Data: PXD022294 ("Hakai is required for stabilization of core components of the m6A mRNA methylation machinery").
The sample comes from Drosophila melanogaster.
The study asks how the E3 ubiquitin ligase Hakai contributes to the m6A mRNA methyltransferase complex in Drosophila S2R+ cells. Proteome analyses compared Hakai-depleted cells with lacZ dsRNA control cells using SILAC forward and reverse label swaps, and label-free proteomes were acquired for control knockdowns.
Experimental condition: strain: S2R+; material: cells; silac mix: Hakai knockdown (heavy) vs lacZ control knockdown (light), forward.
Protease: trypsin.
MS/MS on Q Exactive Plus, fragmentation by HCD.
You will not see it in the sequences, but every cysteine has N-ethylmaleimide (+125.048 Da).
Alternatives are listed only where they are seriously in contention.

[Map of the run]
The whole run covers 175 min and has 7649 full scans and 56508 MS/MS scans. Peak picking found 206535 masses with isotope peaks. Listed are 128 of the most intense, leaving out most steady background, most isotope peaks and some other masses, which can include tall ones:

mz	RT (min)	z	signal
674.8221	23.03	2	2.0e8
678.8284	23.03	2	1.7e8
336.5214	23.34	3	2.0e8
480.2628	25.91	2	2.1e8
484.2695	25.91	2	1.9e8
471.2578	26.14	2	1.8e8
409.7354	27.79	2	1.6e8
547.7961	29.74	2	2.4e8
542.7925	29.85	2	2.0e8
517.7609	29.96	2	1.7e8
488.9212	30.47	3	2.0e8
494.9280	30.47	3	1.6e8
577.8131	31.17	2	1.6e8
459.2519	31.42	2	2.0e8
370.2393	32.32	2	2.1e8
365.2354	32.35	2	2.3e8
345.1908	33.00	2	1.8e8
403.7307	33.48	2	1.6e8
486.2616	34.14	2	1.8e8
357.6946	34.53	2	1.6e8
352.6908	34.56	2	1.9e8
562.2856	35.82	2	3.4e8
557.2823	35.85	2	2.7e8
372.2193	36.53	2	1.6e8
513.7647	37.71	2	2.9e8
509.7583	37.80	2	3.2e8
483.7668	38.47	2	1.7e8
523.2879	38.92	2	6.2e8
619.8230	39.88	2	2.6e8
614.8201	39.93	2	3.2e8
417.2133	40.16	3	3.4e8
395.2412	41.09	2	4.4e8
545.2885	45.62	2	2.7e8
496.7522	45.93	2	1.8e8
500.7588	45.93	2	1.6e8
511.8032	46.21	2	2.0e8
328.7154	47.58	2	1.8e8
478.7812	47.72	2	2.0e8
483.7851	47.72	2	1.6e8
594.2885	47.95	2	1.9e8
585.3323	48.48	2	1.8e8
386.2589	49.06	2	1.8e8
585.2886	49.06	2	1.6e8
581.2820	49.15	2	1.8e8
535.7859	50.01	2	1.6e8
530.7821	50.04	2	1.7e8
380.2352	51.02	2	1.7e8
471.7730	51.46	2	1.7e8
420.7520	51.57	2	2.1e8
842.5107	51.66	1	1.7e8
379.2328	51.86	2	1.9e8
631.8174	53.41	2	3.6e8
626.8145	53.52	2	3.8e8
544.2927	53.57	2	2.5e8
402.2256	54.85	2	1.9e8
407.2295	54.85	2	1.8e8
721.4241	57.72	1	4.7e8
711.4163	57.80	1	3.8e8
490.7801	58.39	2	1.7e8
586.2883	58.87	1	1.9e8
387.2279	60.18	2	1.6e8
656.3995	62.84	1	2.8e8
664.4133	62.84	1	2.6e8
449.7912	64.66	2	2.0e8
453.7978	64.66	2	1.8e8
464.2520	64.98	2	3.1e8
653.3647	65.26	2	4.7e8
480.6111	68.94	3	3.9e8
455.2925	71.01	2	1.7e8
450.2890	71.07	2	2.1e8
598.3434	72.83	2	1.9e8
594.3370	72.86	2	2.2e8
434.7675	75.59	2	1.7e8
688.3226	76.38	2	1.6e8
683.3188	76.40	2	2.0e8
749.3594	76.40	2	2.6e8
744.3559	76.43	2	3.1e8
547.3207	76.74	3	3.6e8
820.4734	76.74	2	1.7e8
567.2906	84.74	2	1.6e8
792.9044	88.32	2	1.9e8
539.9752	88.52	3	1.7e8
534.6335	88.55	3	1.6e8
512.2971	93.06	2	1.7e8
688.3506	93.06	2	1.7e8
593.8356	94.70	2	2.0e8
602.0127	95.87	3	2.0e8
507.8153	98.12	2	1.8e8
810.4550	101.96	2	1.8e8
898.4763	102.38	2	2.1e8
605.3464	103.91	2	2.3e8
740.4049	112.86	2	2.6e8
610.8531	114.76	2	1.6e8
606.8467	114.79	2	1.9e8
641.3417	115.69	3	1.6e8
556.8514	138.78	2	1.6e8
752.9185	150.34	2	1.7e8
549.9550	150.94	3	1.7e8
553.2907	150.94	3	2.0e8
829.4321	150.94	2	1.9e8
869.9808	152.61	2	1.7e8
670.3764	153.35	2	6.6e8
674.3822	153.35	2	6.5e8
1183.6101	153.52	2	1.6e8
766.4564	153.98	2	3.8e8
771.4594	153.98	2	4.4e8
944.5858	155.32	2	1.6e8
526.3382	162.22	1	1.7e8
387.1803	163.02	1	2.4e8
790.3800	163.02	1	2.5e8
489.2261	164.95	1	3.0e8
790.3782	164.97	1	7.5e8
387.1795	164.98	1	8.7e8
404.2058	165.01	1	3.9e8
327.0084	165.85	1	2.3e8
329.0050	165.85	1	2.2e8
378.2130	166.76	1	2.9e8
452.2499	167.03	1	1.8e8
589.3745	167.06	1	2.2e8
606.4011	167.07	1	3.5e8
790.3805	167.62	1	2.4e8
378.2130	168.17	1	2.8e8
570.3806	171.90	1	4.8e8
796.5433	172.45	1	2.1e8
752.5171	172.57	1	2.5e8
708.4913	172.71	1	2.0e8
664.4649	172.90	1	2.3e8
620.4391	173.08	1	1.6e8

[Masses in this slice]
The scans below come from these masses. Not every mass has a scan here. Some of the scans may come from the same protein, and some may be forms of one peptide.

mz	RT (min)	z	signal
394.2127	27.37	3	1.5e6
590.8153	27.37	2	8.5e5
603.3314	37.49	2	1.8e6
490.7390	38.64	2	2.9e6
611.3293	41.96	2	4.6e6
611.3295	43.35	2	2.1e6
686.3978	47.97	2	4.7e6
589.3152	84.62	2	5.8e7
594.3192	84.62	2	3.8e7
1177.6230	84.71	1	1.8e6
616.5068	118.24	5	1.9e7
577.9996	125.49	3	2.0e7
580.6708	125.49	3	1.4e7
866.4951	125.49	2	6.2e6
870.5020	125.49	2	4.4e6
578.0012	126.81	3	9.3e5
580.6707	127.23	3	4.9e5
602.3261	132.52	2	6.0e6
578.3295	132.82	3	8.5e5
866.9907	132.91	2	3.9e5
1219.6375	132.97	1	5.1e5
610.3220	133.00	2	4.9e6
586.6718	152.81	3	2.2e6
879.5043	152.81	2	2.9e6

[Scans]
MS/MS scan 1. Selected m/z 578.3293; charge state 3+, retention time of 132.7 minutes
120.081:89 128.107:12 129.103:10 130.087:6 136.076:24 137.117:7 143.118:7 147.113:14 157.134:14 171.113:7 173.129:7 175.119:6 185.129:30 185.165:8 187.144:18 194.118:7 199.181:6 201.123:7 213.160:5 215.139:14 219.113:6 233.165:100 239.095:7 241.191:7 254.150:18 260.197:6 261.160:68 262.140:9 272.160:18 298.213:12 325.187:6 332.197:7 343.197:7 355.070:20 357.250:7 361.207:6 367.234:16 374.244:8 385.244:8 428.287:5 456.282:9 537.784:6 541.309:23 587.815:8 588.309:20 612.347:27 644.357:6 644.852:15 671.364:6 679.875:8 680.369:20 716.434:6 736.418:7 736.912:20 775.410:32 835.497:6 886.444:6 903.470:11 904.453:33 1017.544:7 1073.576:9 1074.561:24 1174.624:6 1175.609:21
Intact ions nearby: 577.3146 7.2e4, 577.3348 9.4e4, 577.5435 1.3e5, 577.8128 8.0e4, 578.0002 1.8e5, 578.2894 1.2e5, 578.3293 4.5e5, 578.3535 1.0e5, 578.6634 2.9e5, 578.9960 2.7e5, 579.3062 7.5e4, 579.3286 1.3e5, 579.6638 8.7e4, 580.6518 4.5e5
ID: LFIALTGIQ(deam)YAGSHLK [very high]
Interpreted peaks:
147.113  y1
260.197  y2
541.309  y5
612.347  y6
775.410  y7
904.453  y8
1017.544  y9
1074.561  y10
537.784  y10++
1175.609  y11
588.309  y11++
644.852  y12++
680.369  y13++
736.912  y14++
261.160  b2
374.244  b3
716.434  b7
129.103  y1-H2O
130.087  y1-NH3
886.444  y8-H2O
671.364  y13-H2O++
233.165  a2
143.118  internal GI-CO
157.134  internal IA-CO
171.113  internal GI
185.129  internal IA
187.144  internal LT-CO
215.139  internal LT
254.150  internal LTG-H2O
272.160  internal LTG
298.213  internal IAL
332.197  internal FIA
343.197  internal ALTG
385.244  internal LTGI
120.081  immonium F
136.076  immonium Y

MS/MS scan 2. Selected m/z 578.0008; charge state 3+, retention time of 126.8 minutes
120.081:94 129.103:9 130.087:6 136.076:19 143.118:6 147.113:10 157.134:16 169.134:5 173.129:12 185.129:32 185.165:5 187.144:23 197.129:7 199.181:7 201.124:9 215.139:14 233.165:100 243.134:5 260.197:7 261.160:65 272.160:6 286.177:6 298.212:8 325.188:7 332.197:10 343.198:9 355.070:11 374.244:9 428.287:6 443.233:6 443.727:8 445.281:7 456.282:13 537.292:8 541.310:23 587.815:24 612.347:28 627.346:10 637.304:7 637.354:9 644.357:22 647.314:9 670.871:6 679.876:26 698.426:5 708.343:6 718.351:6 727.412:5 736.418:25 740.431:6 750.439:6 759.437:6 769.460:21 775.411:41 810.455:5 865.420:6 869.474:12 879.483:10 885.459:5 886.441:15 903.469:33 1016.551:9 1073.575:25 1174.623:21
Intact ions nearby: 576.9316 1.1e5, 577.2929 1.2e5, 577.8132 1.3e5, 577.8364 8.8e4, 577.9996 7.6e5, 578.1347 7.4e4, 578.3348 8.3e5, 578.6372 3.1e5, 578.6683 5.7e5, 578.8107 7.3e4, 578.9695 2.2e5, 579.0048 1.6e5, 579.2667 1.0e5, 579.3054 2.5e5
Relative to scan 1, the neutral mass is about 0.99 Da lighter. Recurring here: scan 1's b2, b3, y1, y2, y5, y6 and y7. Moved by the same mass, divided by the ion's charge: that scan's y8 to 903.469, y9 to 1016.551, y10 to 1073.575, y10++ to 537.292, y11 to 1174.623.
ID: LFIALTGIQYAGSHLK [very high]
Interpreted peaks:
147.113  y1
260.197  y2
541.310  y5
612.347  y6
775.411  y7
903.469  y8
1016.551  y9
1073.575  y10
537.292  y10++
1174.623  y11
587.815  y11++
644.357  y12++
679.876  y13++
736.418  y14++
261.160  b2
374.244  b3
445.281  b4
129.103  y1-H2O
130.087  y1-NH3
885.459  y8-H2O
886.441  y8-NH3
443.233  y8-H2O++
443.727  y8-NH3++
670.871  y13-H2O++
727.412  y14-H2O++
698.426  b7-H2O
233.165  a2
157.134  internal IA-CO
185.129  internal IA
187.144  internal LT-CO
197.129  internal LT-H2O
215.139  internal LT
272.160  internal LTG
286.177  internal ALT
298.212  internal IAL
332.197  internal FIA
343.198  internal ALTG
120.081  immonium F
136.076  immonium Y

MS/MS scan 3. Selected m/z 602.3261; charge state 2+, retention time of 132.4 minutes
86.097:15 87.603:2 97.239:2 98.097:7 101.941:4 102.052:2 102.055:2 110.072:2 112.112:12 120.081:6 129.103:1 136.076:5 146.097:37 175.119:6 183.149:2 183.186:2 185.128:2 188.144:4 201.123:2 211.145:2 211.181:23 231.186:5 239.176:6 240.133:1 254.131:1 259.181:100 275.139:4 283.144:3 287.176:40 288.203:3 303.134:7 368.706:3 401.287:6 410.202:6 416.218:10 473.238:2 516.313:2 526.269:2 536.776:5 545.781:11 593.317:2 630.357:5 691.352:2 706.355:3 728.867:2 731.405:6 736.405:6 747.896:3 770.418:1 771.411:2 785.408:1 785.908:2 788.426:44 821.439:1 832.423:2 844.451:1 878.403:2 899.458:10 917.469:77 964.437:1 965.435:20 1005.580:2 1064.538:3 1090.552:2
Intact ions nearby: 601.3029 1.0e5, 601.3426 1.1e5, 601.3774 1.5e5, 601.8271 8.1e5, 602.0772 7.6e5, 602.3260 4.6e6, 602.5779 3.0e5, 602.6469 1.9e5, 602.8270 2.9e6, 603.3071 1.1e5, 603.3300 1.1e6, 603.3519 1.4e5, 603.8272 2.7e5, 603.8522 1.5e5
ID: (+26)-IFEGTNDILR [low]
Interpreted peaks:
175.119  y1
288.203  y2
401.287  y3
516.313  y4
630.357  y5
731.405  y6
788.426  y7
917.469  y8
1064.538  y9
287.176  b2
416.218  b3
473.238  b4
770.418  y7-H2O
899.458  y8-H2O
112.112  a1
259.181  a2
593.317  precursor-H2O++
86.097  immonium L/I
102.055  immonium E
120.081  immonium F

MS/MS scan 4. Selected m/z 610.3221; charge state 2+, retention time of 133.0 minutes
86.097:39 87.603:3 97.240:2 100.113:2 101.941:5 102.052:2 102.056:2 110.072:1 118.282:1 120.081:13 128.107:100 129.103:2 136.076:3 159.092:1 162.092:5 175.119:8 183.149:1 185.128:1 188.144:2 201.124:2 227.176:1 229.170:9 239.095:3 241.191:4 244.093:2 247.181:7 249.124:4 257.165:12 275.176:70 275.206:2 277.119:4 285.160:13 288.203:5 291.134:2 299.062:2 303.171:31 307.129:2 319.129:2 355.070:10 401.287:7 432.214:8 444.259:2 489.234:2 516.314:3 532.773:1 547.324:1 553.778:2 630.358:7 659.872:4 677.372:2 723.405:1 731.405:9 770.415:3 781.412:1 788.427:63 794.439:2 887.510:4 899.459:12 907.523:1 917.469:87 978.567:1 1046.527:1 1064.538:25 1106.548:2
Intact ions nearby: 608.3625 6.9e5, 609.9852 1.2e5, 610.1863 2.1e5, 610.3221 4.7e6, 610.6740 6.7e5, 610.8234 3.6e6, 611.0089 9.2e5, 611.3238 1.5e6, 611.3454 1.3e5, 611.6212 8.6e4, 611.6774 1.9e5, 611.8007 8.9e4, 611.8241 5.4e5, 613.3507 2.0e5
ID: (ac)-IFEGTNDILR [high]
Interpreted peaks:
175.119  y1
288.203  y2
401.287  y3
516.314  y4
630.358  y5
731.405  y6
788.427  y7
917.469  y8
1064.538  y9
532.773  y9++
303.171  b2
432.214  b3
489.234  b4
770.415  y7-H2O
899.459  y8-H2O
1046.527  y9-H2O
285.160  b2-H2O
128.107  a1
275.176  a2
227.176  internal IL
249.124  internal FE-CO
277.119  internal FE
86.097  immonium L/I
102.056  immonium E
120.081  immonium F

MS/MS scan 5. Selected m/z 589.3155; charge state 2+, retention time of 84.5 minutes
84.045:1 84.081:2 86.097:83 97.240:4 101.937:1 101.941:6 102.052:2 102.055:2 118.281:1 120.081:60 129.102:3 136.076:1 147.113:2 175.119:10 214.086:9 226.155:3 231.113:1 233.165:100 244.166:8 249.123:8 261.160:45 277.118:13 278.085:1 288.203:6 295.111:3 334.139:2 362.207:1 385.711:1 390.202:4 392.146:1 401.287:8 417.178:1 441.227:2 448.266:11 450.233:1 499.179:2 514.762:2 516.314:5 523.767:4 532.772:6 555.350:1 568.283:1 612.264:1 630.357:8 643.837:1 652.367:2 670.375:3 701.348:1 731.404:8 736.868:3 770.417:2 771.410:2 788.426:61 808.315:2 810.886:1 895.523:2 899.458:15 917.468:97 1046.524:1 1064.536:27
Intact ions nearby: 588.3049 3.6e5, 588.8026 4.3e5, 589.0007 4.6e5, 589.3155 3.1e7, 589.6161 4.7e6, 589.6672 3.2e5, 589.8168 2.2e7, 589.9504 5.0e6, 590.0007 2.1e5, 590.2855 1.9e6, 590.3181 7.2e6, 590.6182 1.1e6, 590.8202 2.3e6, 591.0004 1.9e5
Compared with scan 4, the neutral mass is about 42.01 Da lighter. Recurring here: that scan's y3, y4, y5, y6, y7, y8, y9 and y9++. Shifted by that mass: that scan's b2 to 261.160, b3 to 390.202.
ID: IFEGTNDILR [very high]
Interpreted peaks:
175.119  y1
288.203  y2
401.287  y3
516.314  y4
630.357  y5
731.404  y6
788.426  y7
917.468  y8
1064.536  y9
532.772  y9++
261.160  b2
390.202  b3
770.417  y7-H2O
385.711  y7-H2O++
899.458  y8-H2O
450.233  y8-H2O++
1046.524  y9-H2O
523.767  y9-H2O++
233.165  a2
362.207  a3
249.123  internal FE-CO
277.118  internal FE
334.139  internal FEG
84.045  immonium E-H2O
86.097  immonium L/I
102.055  immonium E
120.081  immonium F

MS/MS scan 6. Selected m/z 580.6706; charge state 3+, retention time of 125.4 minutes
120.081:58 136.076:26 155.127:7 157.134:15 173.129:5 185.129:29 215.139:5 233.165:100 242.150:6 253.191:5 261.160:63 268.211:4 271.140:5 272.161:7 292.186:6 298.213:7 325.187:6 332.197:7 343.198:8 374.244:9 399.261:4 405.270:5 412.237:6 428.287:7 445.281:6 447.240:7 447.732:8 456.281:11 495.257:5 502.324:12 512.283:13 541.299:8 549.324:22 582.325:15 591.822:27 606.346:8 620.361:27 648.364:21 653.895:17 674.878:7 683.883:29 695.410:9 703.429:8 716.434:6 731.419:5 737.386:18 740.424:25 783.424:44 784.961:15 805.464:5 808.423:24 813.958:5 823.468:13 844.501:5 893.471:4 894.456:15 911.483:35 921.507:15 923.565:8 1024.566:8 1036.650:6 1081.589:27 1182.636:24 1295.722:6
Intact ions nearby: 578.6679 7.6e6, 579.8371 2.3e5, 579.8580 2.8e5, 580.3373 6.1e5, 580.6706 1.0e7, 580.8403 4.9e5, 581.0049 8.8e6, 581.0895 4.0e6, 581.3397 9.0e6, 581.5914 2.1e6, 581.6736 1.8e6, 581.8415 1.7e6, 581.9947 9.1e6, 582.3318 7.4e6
Relative to scan 2, the neutral mass is about 8.01 Da heavier. Recurring here: scan 2's b2, b3 and b4. Moved by the same mass: scan 2's y1 to 155.127, y2 to 268.211, y5 to 549.324, y6 to 620.361, y7 to 783.424.
ID: LFIALTGIQYAGSHLK(+8) [very high]
Interpreted peaks:
155.127  y1
268.211  y2
405.270  y3
549.324  y5
620.361  y6
783.424  y7
911.483  y8
1024.566  y9
1081.589  y10
541.299  y10++
1182.636  y11
591.822  y11++
1295.722  y12
648.364  y12++
683.883  y13++
740.424  y14++
813.958  y15++
261.160  b2
374.244  b3
445.281  b4
716.434  b7
893.471  y8-H2O
894.456  y8-NH3
447.240  y8-H2O++
447.732  y8-NH3++
674.878  y13-H2O++
731.419  y14-H2O++
233.165  a2
157.134  internal IA-CO
185.129  internal IA
215.139  internal LT
242.150  internal IQ
272.161  internal LTG
298.213  internal IAL
332.197  internal FIA
343.198  internal ALTG
399.261  internal IALT
120.081  immonium F
136.076  immonium Y

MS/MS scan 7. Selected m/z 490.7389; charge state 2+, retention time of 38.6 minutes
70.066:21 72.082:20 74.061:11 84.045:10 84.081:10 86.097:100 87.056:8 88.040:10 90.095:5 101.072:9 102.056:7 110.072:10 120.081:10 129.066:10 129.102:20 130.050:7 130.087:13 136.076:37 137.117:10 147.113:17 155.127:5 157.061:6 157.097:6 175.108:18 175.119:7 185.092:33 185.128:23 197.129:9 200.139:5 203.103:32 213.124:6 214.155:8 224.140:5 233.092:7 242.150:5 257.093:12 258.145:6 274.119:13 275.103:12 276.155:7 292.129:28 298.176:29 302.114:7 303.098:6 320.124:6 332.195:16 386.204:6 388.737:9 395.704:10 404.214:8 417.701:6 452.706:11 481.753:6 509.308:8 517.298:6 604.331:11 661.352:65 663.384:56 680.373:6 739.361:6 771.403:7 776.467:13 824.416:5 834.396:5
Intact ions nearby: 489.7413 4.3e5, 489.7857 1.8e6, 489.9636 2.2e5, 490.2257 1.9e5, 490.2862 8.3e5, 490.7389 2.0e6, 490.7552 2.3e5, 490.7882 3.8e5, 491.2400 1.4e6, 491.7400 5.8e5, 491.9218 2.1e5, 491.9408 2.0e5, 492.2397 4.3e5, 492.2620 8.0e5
ID: (ac)-NYGSIQEK [moderate]
Interpreted peaks:
147.113  y1
276.155  y2
404.214  y3
517.298  y4
604.331  y5
661.352  y6
824.416  y7
157.061  b1
320.124  b2
129.102  y1-H2O
130.087  y1-NH3
258.145  y2-H2O
386.204  y3-H2O
302.114  b2-H2O
303.098  b2-NH3
129.066  a1
292.129  a2
84.045  immonium E-H2O
84.081  immonium K-NH3
86.097  immonium L/I
87.056  immonium N
101.072  immonium Q
102.056  immonium E
136.076  immonium Y

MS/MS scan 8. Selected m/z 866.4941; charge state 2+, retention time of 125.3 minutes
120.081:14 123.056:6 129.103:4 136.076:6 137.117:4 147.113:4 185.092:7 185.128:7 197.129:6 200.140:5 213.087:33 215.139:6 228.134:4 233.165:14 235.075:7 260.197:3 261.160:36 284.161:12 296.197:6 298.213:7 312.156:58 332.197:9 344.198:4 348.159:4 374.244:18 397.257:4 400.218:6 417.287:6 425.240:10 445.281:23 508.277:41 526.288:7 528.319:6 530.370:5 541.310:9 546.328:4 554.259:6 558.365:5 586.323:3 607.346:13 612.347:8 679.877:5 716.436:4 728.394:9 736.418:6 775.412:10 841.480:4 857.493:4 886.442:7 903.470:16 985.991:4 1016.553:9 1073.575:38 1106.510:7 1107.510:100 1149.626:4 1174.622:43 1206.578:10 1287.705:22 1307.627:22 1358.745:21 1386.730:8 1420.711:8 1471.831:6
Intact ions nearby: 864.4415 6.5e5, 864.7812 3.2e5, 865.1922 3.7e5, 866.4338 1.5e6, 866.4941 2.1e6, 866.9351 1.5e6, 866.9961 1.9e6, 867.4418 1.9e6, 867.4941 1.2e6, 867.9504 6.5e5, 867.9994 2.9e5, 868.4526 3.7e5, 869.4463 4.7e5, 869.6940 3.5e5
Same neutral mass as scan 2, at another charge. Shared peaks include scan 2's y6, y7, y8, y9, y10, y11, y13++ and y14++.
ID: LFIALTGIQYAGSHLK [very high]
Interpreted peaks:
147.113  y1
260.197  y2
397.257  y3
541.310  y5
612.347  y6
775.412  y7
903.470  y8
1016.553  y9
1073.575  y10
1174.622  y11
1287.705  y12
1358.745  y13
679.877  y13++
1471.831  y14
736.418  y14++
261.160  b2
374.244  b3
445.281  b4
558.365  b5
716.436  b7
129.103  y1-H2O
886.442  y8-NH3
233.165  a2
417.287  a4
530.370  a5
857.493  precursor-H2O++
185.128  internal IA
197.129  internal LT-H2O
215.139  internal LT
298.213  internal IAL
332.197  internal FIA
400.218  internal TGIQ
120.081  immonium F
136.076  immonium Y

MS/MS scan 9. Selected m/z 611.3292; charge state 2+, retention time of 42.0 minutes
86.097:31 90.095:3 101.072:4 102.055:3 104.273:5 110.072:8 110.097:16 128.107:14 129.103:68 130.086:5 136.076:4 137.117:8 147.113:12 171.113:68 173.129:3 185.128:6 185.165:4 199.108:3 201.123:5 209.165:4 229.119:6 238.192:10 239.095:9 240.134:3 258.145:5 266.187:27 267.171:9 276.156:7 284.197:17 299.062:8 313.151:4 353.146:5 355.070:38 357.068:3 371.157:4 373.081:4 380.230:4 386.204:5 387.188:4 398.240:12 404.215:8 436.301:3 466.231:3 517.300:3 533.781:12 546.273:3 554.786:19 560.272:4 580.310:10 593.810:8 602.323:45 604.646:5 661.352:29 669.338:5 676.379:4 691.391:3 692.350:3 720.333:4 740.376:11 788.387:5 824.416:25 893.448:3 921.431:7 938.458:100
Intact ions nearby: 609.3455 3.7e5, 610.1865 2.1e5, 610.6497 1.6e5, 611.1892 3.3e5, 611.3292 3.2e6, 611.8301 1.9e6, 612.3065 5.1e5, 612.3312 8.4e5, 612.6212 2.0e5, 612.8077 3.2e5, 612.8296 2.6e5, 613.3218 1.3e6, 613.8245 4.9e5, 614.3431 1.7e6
ID: (ac)-LKNYGSIQEK [high]
Interpreted peaks:
147.113  y1
276.156  y2
404.215  y3
517.300  y4
661.352  y6
824.416  y7
938.458  y8
533.781  y9++
284.197  b2
398.240  b3
129.103  y1-H2O
130.086  y1-NH3
258.145  y2-H2O
386.204  y3-H2O
387.188  y3-NH3
921.431  y8-NH3
266.187  b2-H2O
267.171  b2-NH3
380.230  b3-H2O
128.107  a1
602.323  precursor-H2O++
173.129  internal SI-CO
201.123  internal SI
86.097  immonium L/I
101.072  immonium Q
102.055  immonium E
136.076  immonium Y

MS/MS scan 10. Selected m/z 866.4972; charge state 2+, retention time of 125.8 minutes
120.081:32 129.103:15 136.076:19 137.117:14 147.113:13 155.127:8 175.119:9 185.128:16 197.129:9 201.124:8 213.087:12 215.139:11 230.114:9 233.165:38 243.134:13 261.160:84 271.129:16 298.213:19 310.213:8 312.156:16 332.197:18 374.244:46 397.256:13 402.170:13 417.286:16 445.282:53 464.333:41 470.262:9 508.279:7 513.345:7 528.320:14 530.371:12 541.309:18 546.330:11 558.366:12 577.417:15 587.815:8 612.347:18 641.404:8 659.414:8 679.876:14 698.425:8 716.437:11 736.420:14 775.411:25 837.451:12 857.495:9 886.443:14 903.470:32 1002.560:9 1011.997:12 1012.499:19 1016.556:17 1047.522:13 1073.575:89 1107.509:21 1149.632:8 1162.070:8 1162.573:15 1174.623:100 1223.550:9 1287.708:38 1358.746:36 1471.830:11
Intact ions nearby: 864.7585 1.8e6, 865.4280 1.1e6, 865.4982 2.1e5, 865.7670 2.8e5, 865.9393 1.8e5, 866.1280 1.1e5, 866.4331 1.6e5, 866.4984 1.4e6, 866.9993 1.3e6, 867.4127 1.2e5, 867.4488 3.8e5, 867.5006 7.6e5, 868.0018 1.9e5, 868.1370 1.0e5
The same neutral mass as scan 2, in a different charge state. Shared peaks include that scan's y7, y8, y9, y10, y11, y11++, y13++ and y14++.
ID: LFIALTGIQYAGSHLK [very high]
Interpreted peaks:
147.113  y1
397.256  y3
541.309  y5
612.347  y6
775.411  y7
903.470  y8
1016.556  y9
1073.575  y10
1174.623  y11
587.815  y11++
1287.708  y12
1358.746  y13
679.876  y13++
1471.830  y14
736.420  y14++
261.160  b2
374.244  b3
445.282  b4
558.366  b5
659.414  b6
716.437  b7
129.103  y1-H2O
886.443  y8-NH3
641.404  b6-H2O
698.425  b7-H2O
233.165  a2
417.286  a4
530.371  a5
857.495  precursor-H2O++
185.128  internal IA
197.129  internal LT-H2O
215.139  internal LT
298.213  internal IAL
332.197  internal FIA
120.081  immonium F
136.076  immonium Y

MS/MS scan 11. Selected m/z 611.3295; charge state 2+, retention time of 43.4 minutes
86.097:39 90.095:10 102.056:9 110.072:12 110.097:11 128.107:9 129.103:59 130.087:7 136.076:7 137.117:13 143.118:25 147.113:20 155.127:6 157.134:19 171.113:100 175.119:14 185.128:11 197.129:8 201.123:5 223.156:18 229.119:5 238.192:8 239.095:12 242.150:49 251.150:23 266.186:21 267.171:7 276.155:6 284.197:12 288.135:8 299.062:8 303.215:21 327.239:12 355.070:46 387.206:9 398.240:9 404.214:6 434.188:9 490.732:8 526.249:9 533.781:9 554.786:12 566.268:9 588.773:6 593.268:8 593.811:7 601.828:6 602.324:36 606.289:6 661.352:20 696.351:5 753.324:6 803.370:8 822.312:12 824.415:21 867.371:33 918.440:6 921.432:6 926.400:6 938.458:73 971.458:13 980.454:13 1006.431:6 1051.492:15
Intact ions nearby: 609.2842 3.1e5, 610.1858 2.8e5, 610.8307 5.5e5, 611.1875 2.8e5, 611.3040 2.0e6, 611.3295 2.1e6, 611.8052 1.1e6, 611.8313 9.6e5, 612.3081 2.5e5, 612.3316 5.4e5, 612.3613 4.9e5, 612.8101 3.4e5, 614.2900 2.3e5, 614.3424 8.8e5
Same precursor as scan 9. Shared peaks include scan 9's b3, y1, y2, y3, y6, y7, y8 and y9++.
ID: (ac)-LKNYGSIQEK [high]
Interpreted peaks:
147.113  y1
276.155  y2
404.214  y3
661.352  y6
824.415  y7
938.458  y8
533.781  y9++
284.197  b2
398.240  b3
129.103  y1-H2O
130.087  y1-NH3
921.432  y8-NH3
266.186  b2-H2O
267.171  b2-NH3
128.107  a1
602.324  precursor-H2O++
86.097  immonium L/I
102.056  immonium E
136.076  immonium Y

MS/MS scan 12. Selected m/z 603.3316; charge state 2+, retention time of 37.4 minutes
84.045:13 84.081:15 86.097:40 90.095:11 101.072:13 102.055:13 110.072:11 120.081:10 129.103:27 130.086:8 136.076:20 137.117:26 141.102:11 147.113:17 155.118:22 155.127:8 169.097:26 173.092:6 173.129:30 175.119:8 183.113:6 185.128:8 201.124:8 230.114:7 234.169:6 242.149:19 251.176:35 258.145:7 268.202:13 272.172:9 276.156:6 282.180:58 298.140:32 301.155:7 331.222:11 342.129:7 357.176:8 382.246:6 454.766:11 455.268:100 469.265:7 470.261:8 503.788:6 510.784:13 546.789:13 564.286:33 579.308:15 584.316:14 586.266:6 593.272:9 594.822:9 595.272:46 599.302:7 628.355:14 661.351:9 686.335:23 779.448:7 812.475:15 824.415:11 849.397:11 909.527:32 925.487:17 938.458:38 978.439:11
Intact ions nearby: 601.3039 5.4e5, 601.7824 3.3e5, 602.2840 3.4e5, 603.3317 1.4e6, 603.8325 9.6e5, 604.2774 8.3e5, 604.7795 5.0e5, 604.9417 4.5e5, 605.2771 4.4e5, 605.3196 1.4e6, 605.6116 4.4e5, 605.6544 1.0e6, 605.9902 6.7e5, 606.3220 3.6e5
ID: (+26)-LKNYGSIQEK [low]
Interpreted peaks:
147.113  y1
276.156  y2
661.351  y6
824.415  y7
938.458  y8
268.202  b2
382.246  b3
129.103  y1-H2O
130.086  y1-NH3
258.145  y2-H2O
251.176  b2-NH3
584.316  b5-H2O
594.822  precursor-NH3++
84.045  immonium E-H2O
84.081  immonium K-NH3
86.097  immonium L/I
101.072  immonium Q
102.055  immonium E
136.076  immonium Y

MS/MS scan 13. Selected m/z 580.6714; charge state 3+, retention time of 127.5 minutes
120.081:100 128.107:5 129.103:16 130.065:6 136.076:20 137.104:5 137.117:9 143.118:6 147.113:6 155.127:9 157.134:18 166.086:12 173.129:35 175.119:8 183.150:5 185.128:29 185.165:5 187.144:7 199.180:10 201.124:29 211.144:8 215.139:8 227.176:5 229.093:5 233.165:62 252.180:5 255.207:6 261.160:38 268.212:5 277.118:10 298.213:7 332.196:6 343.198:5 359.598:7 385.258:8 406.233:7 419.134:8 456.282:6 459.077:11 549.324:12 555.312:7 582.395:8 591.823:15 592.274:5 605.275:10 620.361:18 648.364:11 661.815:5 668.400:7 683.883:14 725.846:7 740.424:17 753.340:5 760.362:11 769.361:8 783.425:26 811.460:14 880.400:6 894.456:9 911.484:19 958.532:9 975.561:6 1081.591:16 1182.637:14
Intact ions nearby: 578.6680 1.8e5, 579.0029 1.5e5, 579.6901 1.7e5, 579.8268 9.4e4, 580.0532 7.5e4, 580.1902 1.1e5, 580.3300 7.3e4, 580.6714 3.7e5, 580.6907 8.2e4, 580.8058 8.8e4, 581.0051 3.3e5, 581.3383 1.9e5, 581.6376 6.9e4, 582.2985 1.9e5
The same precursor as scan 6, but 2 min later. The peaks in common include scan 6's y7, y8, y10, y11, y11++, y12++, y13++ and y14++.
ID: LFIALTGIQYAGSHLK(+8) [very high]
Interpreted peaks:
155.127  y1
268.212  y2
549.324  y5
620.361  y6
783.425  y7
911.484  y8
1081.591  y10
1182.637  y11
591.823  y11++
648.364  y12++
683.883  y13++
740.424  y14++
261.160  b2
137.117  y1-H2O
894.456  y8-NH3
233.165  a2
157.134  internal IA-CO
185.128  internal IA
187.144  internal LT-CO
215.139  internal LT
298.213  internal IAL
332.196  internal FIA
343.198  internal ALTG
120.081  immonium F
136.076  immonium Y

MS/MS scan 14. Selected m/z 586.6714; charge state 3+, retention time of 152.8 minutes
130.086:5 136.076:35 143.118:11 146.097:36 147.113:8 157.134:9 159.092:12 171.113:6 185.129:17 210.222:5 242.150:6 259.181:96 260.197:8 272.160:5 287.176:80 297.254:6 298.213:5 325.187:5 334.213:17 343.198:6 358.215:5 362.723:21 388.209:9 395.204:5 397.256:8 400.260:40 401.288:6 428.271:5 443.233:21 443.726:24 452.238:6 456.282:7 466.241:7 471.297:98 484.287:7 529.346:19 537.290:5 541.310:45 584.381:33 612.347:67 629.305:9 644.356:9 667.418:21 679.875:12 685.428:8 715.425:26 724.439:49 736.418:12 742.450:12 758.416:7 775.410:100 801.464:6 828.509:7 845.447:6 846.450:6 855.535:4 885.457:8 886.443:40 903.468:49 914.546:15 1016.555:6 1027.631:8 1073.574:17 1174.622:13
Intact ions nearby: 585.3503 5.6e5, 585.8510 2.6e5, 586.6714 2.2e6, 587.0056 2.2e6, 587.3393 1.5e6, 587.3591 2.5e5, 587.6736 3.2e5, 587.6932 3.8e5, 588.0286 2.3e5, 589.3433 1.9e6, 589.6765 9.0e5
Against scan 2, this peptide measures about 26.01 Da heavier. The peaks in common include scan 2's y8, y9, y10, y10++, y11, y12++, y13++ and y14++. Moved by the same mass: that scan's b2 to 287.176, b3 to 400.260, b4 to 471.297.
ID: (+26)-LFIALTGIQYAGSHLK [high]
Interpreted peaks:
147.113  y1
260.197  y2
397.256  y3
484.287  y4
541.310  y5
612.347  y6
775.410  y7
388.209  y7++
903.468  y8
452.238  y8++
1016.555  y9
1073.574  y10
537.290  y10++
1174.622  y11
644.356  y12++
679.875  y13++
736.418  y14++
287.176  b2
400.260  b3
471.297  b4
584.381  b5
685.428  b6
742.450  b7
855.535  b8
130.086  y1-NH3
885.457  y8-H2O
886.443  y8-NH3
443.233  y8-H2O++
443.726  y8-NH3++
667.418  b6-H2O
724.439  b7-H2O
259.181  a2
143.118  internal GI-CO
157.134  internal IA-CO
171.113  internal GI
185.129  internal IA
242.150  internal IQ
272.160  internal LTG
298.213  internal IAL
343.198  internal ALTG
395.204  internal GSHL
136.076  immonium Y

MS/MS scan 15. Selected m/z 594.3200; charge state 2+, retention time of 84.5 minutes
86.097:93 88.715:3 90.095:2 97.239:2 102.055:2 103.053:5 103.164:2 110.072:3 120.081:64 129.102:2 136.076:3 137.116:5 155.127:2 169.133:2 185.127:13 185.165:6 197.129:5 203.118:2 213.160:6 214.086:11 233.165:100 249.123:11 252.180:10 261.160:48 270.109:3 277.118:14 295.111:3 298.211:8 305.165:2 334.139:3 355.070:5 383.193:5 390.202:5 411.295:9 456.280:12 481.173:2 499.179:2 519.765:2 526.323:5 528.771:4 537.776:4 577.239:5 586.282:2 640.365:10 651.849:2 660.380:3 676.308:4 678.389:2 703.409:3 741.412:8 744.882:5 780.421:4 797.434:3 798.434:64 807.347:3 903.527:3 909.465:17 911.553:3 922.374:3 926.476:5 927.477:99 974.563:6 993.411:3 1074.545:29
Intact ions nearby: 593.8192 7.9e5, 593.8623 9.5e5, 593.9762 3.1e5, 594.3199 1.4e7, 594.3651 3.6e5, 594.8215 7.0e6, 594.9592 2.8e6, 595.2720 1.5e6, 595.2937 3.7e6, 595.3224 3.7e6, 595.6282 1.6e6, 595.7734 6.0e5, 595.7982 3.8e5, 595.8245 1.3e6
Compared with scan 5, the neutral mass is about 10.01 Da heavier. The peaks in common include scan 5's b2 and b3. Shifted by that mass: that scan's y1 to 185.127, y2 to 298.211, y3 to 411.295, y4 to 526.323, y5 to 640.365.
ID: IFEGTNDILR(+10) [very high]
Interpreted peaks:
185.127  y1
298.211  y2
411.295  y3
526.323  y4
640.365  y5
741.412  y6
798.434  y7
927.477  y8
1074.545  y9
537.776  y9++
261.160  b2
390.202  b3
780.421  y7-H2O
909.465  y8-H2O
528.771  y9-H2O++
233.165  a2
249.123  internal FE-CO
277.118  internal FE
334.139  internal FEG
86.097  immonium L/I
102.055  immonium E
120.081  immonium F

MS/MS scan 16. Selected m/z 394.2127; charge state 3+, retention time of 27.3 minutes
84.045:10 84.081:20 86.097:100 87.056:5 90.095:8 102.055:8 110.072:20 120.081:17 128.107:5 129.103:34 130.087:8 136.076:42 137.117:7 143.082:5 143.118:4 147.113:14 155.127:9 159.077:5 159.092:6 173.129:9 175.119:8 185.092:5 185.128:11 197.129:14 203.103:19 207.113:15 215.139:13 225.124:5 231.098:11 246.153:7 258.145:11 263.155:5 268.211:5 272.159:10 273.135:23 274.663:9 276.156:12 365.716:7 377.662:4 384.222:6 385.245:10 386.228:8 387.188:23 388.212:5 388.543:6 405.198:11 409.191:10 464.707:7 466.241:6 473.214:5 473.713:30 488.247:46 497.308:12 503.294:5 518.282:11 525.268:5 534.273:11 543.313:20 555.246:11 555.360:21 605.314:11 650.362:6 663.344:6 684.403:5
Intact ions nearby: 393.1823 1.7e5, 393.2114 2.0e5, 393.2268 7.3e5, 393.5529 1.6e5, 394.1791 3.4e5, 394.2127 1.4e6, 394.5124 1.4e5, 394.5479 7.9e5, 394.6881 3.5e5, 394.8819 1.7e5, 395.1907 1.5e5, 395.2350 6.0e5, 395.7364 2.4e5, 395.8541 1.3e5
ID: LKNYGSIQ(deam)EK [very high]
Interpreted peaks:
147.113  y1
276.156  y2
405.198  y3
203.103  y3++
518.282  y4
605.314  y5
534.273  y9++
663.344  b6
129.103  y1-H2O
130.087  y1-NH3
258.145  y2-H2O
387.188  y3-H2O
525.268  y9-H2O++
388.212  precursor-H2O+++
84.045  immonium E-H2O
84.081  immonium K-NH3
86.097  immonium L/I
87.056  immonium N
102.055  immonium E
136.076  immonium Y
388.543  precursor-H2O+++ iso1

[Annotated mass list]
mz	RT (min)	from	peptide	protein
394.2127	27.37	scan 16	LKNYGSIQ(deam)EK	Very long-chain specific acyl-CoA dehydrogenase, mitochondrial (C9QPI7)
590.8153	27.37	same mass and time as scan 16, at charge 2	LKNYGSIQ(deam)EK	Very long-chain specific acyl-CoA dehydrogenase, mitochondrial (C9QPI7)
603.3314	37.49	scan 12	(+26)-LKNYGSIQEK (only a guess)	Very long-chain specific acyl-CoA dehydrogenase, mitochondrial (C9QPI7), if the peptide is right
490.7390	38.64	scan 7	(ac)-NYGSIQEK (uncertain)	Very long-chain specific acyl-CoA dehydrogenase, mitochondrial (C9QPI7), if the peptide is right
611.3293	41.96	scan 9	(ac)-LKNYGSIQEK	Very long-chain specific acyl-CoA dehydrogenase, mitochondrial (C9QPI7)
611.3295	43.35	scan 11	(ac)-LKNYGSIQEK	Very long-chain specific acyl-CoA dehydrogenase, mitochondrial (C9QPI7)
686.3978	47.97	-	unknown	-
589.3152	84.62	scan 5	IFEGTNDILR	Very long-chain specific acyl-CoA dehydrogenase, mitochondrial (C9QPI7)
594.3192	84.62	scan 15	IFEGTNDILR(+10)	Very long-chain specific acyl-CoA dehydrogenase, mitochondrial (C9QPI7)
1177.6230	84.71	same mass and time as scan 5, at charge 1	IFEGTNDILR	Very long-chain specific acyl-CoA dehydrogenase, mitochondrial (C9QPI7)
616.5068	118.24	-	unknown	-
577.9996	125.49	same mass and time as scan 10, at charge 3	LFIALTGIQYAGSHLK	Very long-chain specific acyl-CoA dehydrogenase, mitochondrial (C9QPI7)
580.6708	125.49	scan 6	LFIALTGIQYAGSHLK(+8)	Very long-chain specific acyl-CoA dehydrogenase, mitochondrial (C9QPI7)
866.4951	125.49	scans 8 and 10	LFIALTGIQYAGSHLK	Very long-chain specific acyl-CoA dehydrogenase, mitochondrial (C9QPI7)
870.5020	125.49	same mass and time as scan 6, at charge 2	LFIALTGIQYAGSHLK(+8)	Very long-chain specific acyl-CoA dehydrogenase, mitochondrial (C9QPI7)
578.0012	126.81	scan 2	LFIALTGIQYAGSHLK	Very long-chain specific acyl-CoA dehydrogenase, mitochondrial (C9QPI7)
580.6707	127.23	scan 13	LFIALTGIQYAGSHLK(+8)	Very long-chain specific acyl-CoA dehydrogenase, mitochondrial (C9QPI7)
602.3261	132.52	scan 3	(+26)-IFEGTNDILR (uncertain)	Very long-chain specific acyl-CoA dehydrogenase, mitochondrial (C9QPI7), if the peptide is right
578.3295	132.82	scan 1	LFIALTGIQ(deam)YAGSHLK	Very long-chain specific acyl-CoA dehydrogenase, mitochondrial (C9QPI7)
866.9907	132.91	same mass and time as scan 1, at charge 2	LFIALTGIQ(deam)YAGSHLK	Very long-chain specific acyl-CoA dehydrogenase, mitochondrial (C9QPI7)
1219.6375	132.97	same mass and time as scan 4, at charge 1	(ac)-IFEGTNDILR	Very long-chain specific acyl-CoA dehydrogenase, mitochondrial (C9QPI7)
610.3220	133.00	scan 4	(ac)-IFEGTNDILR	Very long-chain specific acyl-CoA dehydrogenase, mitochondrial (C9QPI7)
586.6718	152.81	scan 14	(+26)-LFIALTGIQYAGSHLK	Very long-chain specific acyl-CoA dehydrogenase, mitochondrial (C9QPI7)
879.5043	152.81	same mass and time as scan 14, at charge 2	(+26)-LFIALTGIQYAGSHLK	Very long-chain specific acyl-CoA dehydrogenase, mitochondrial (C9QPI7)

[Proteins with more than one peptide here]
- Scans 1, 2, 4, 5, 6, 8, 9, 10, 11, 13, 14, 15 and 16: 3 peptides of Very long-chain specific acyl-CoA dehydrogenase, mitochondrial (CG7461-RB, C9QPI7). These scans cover residues 363-372 and 450-475 of its 644 residues. Scans 3, 7 and 12 may belong here too.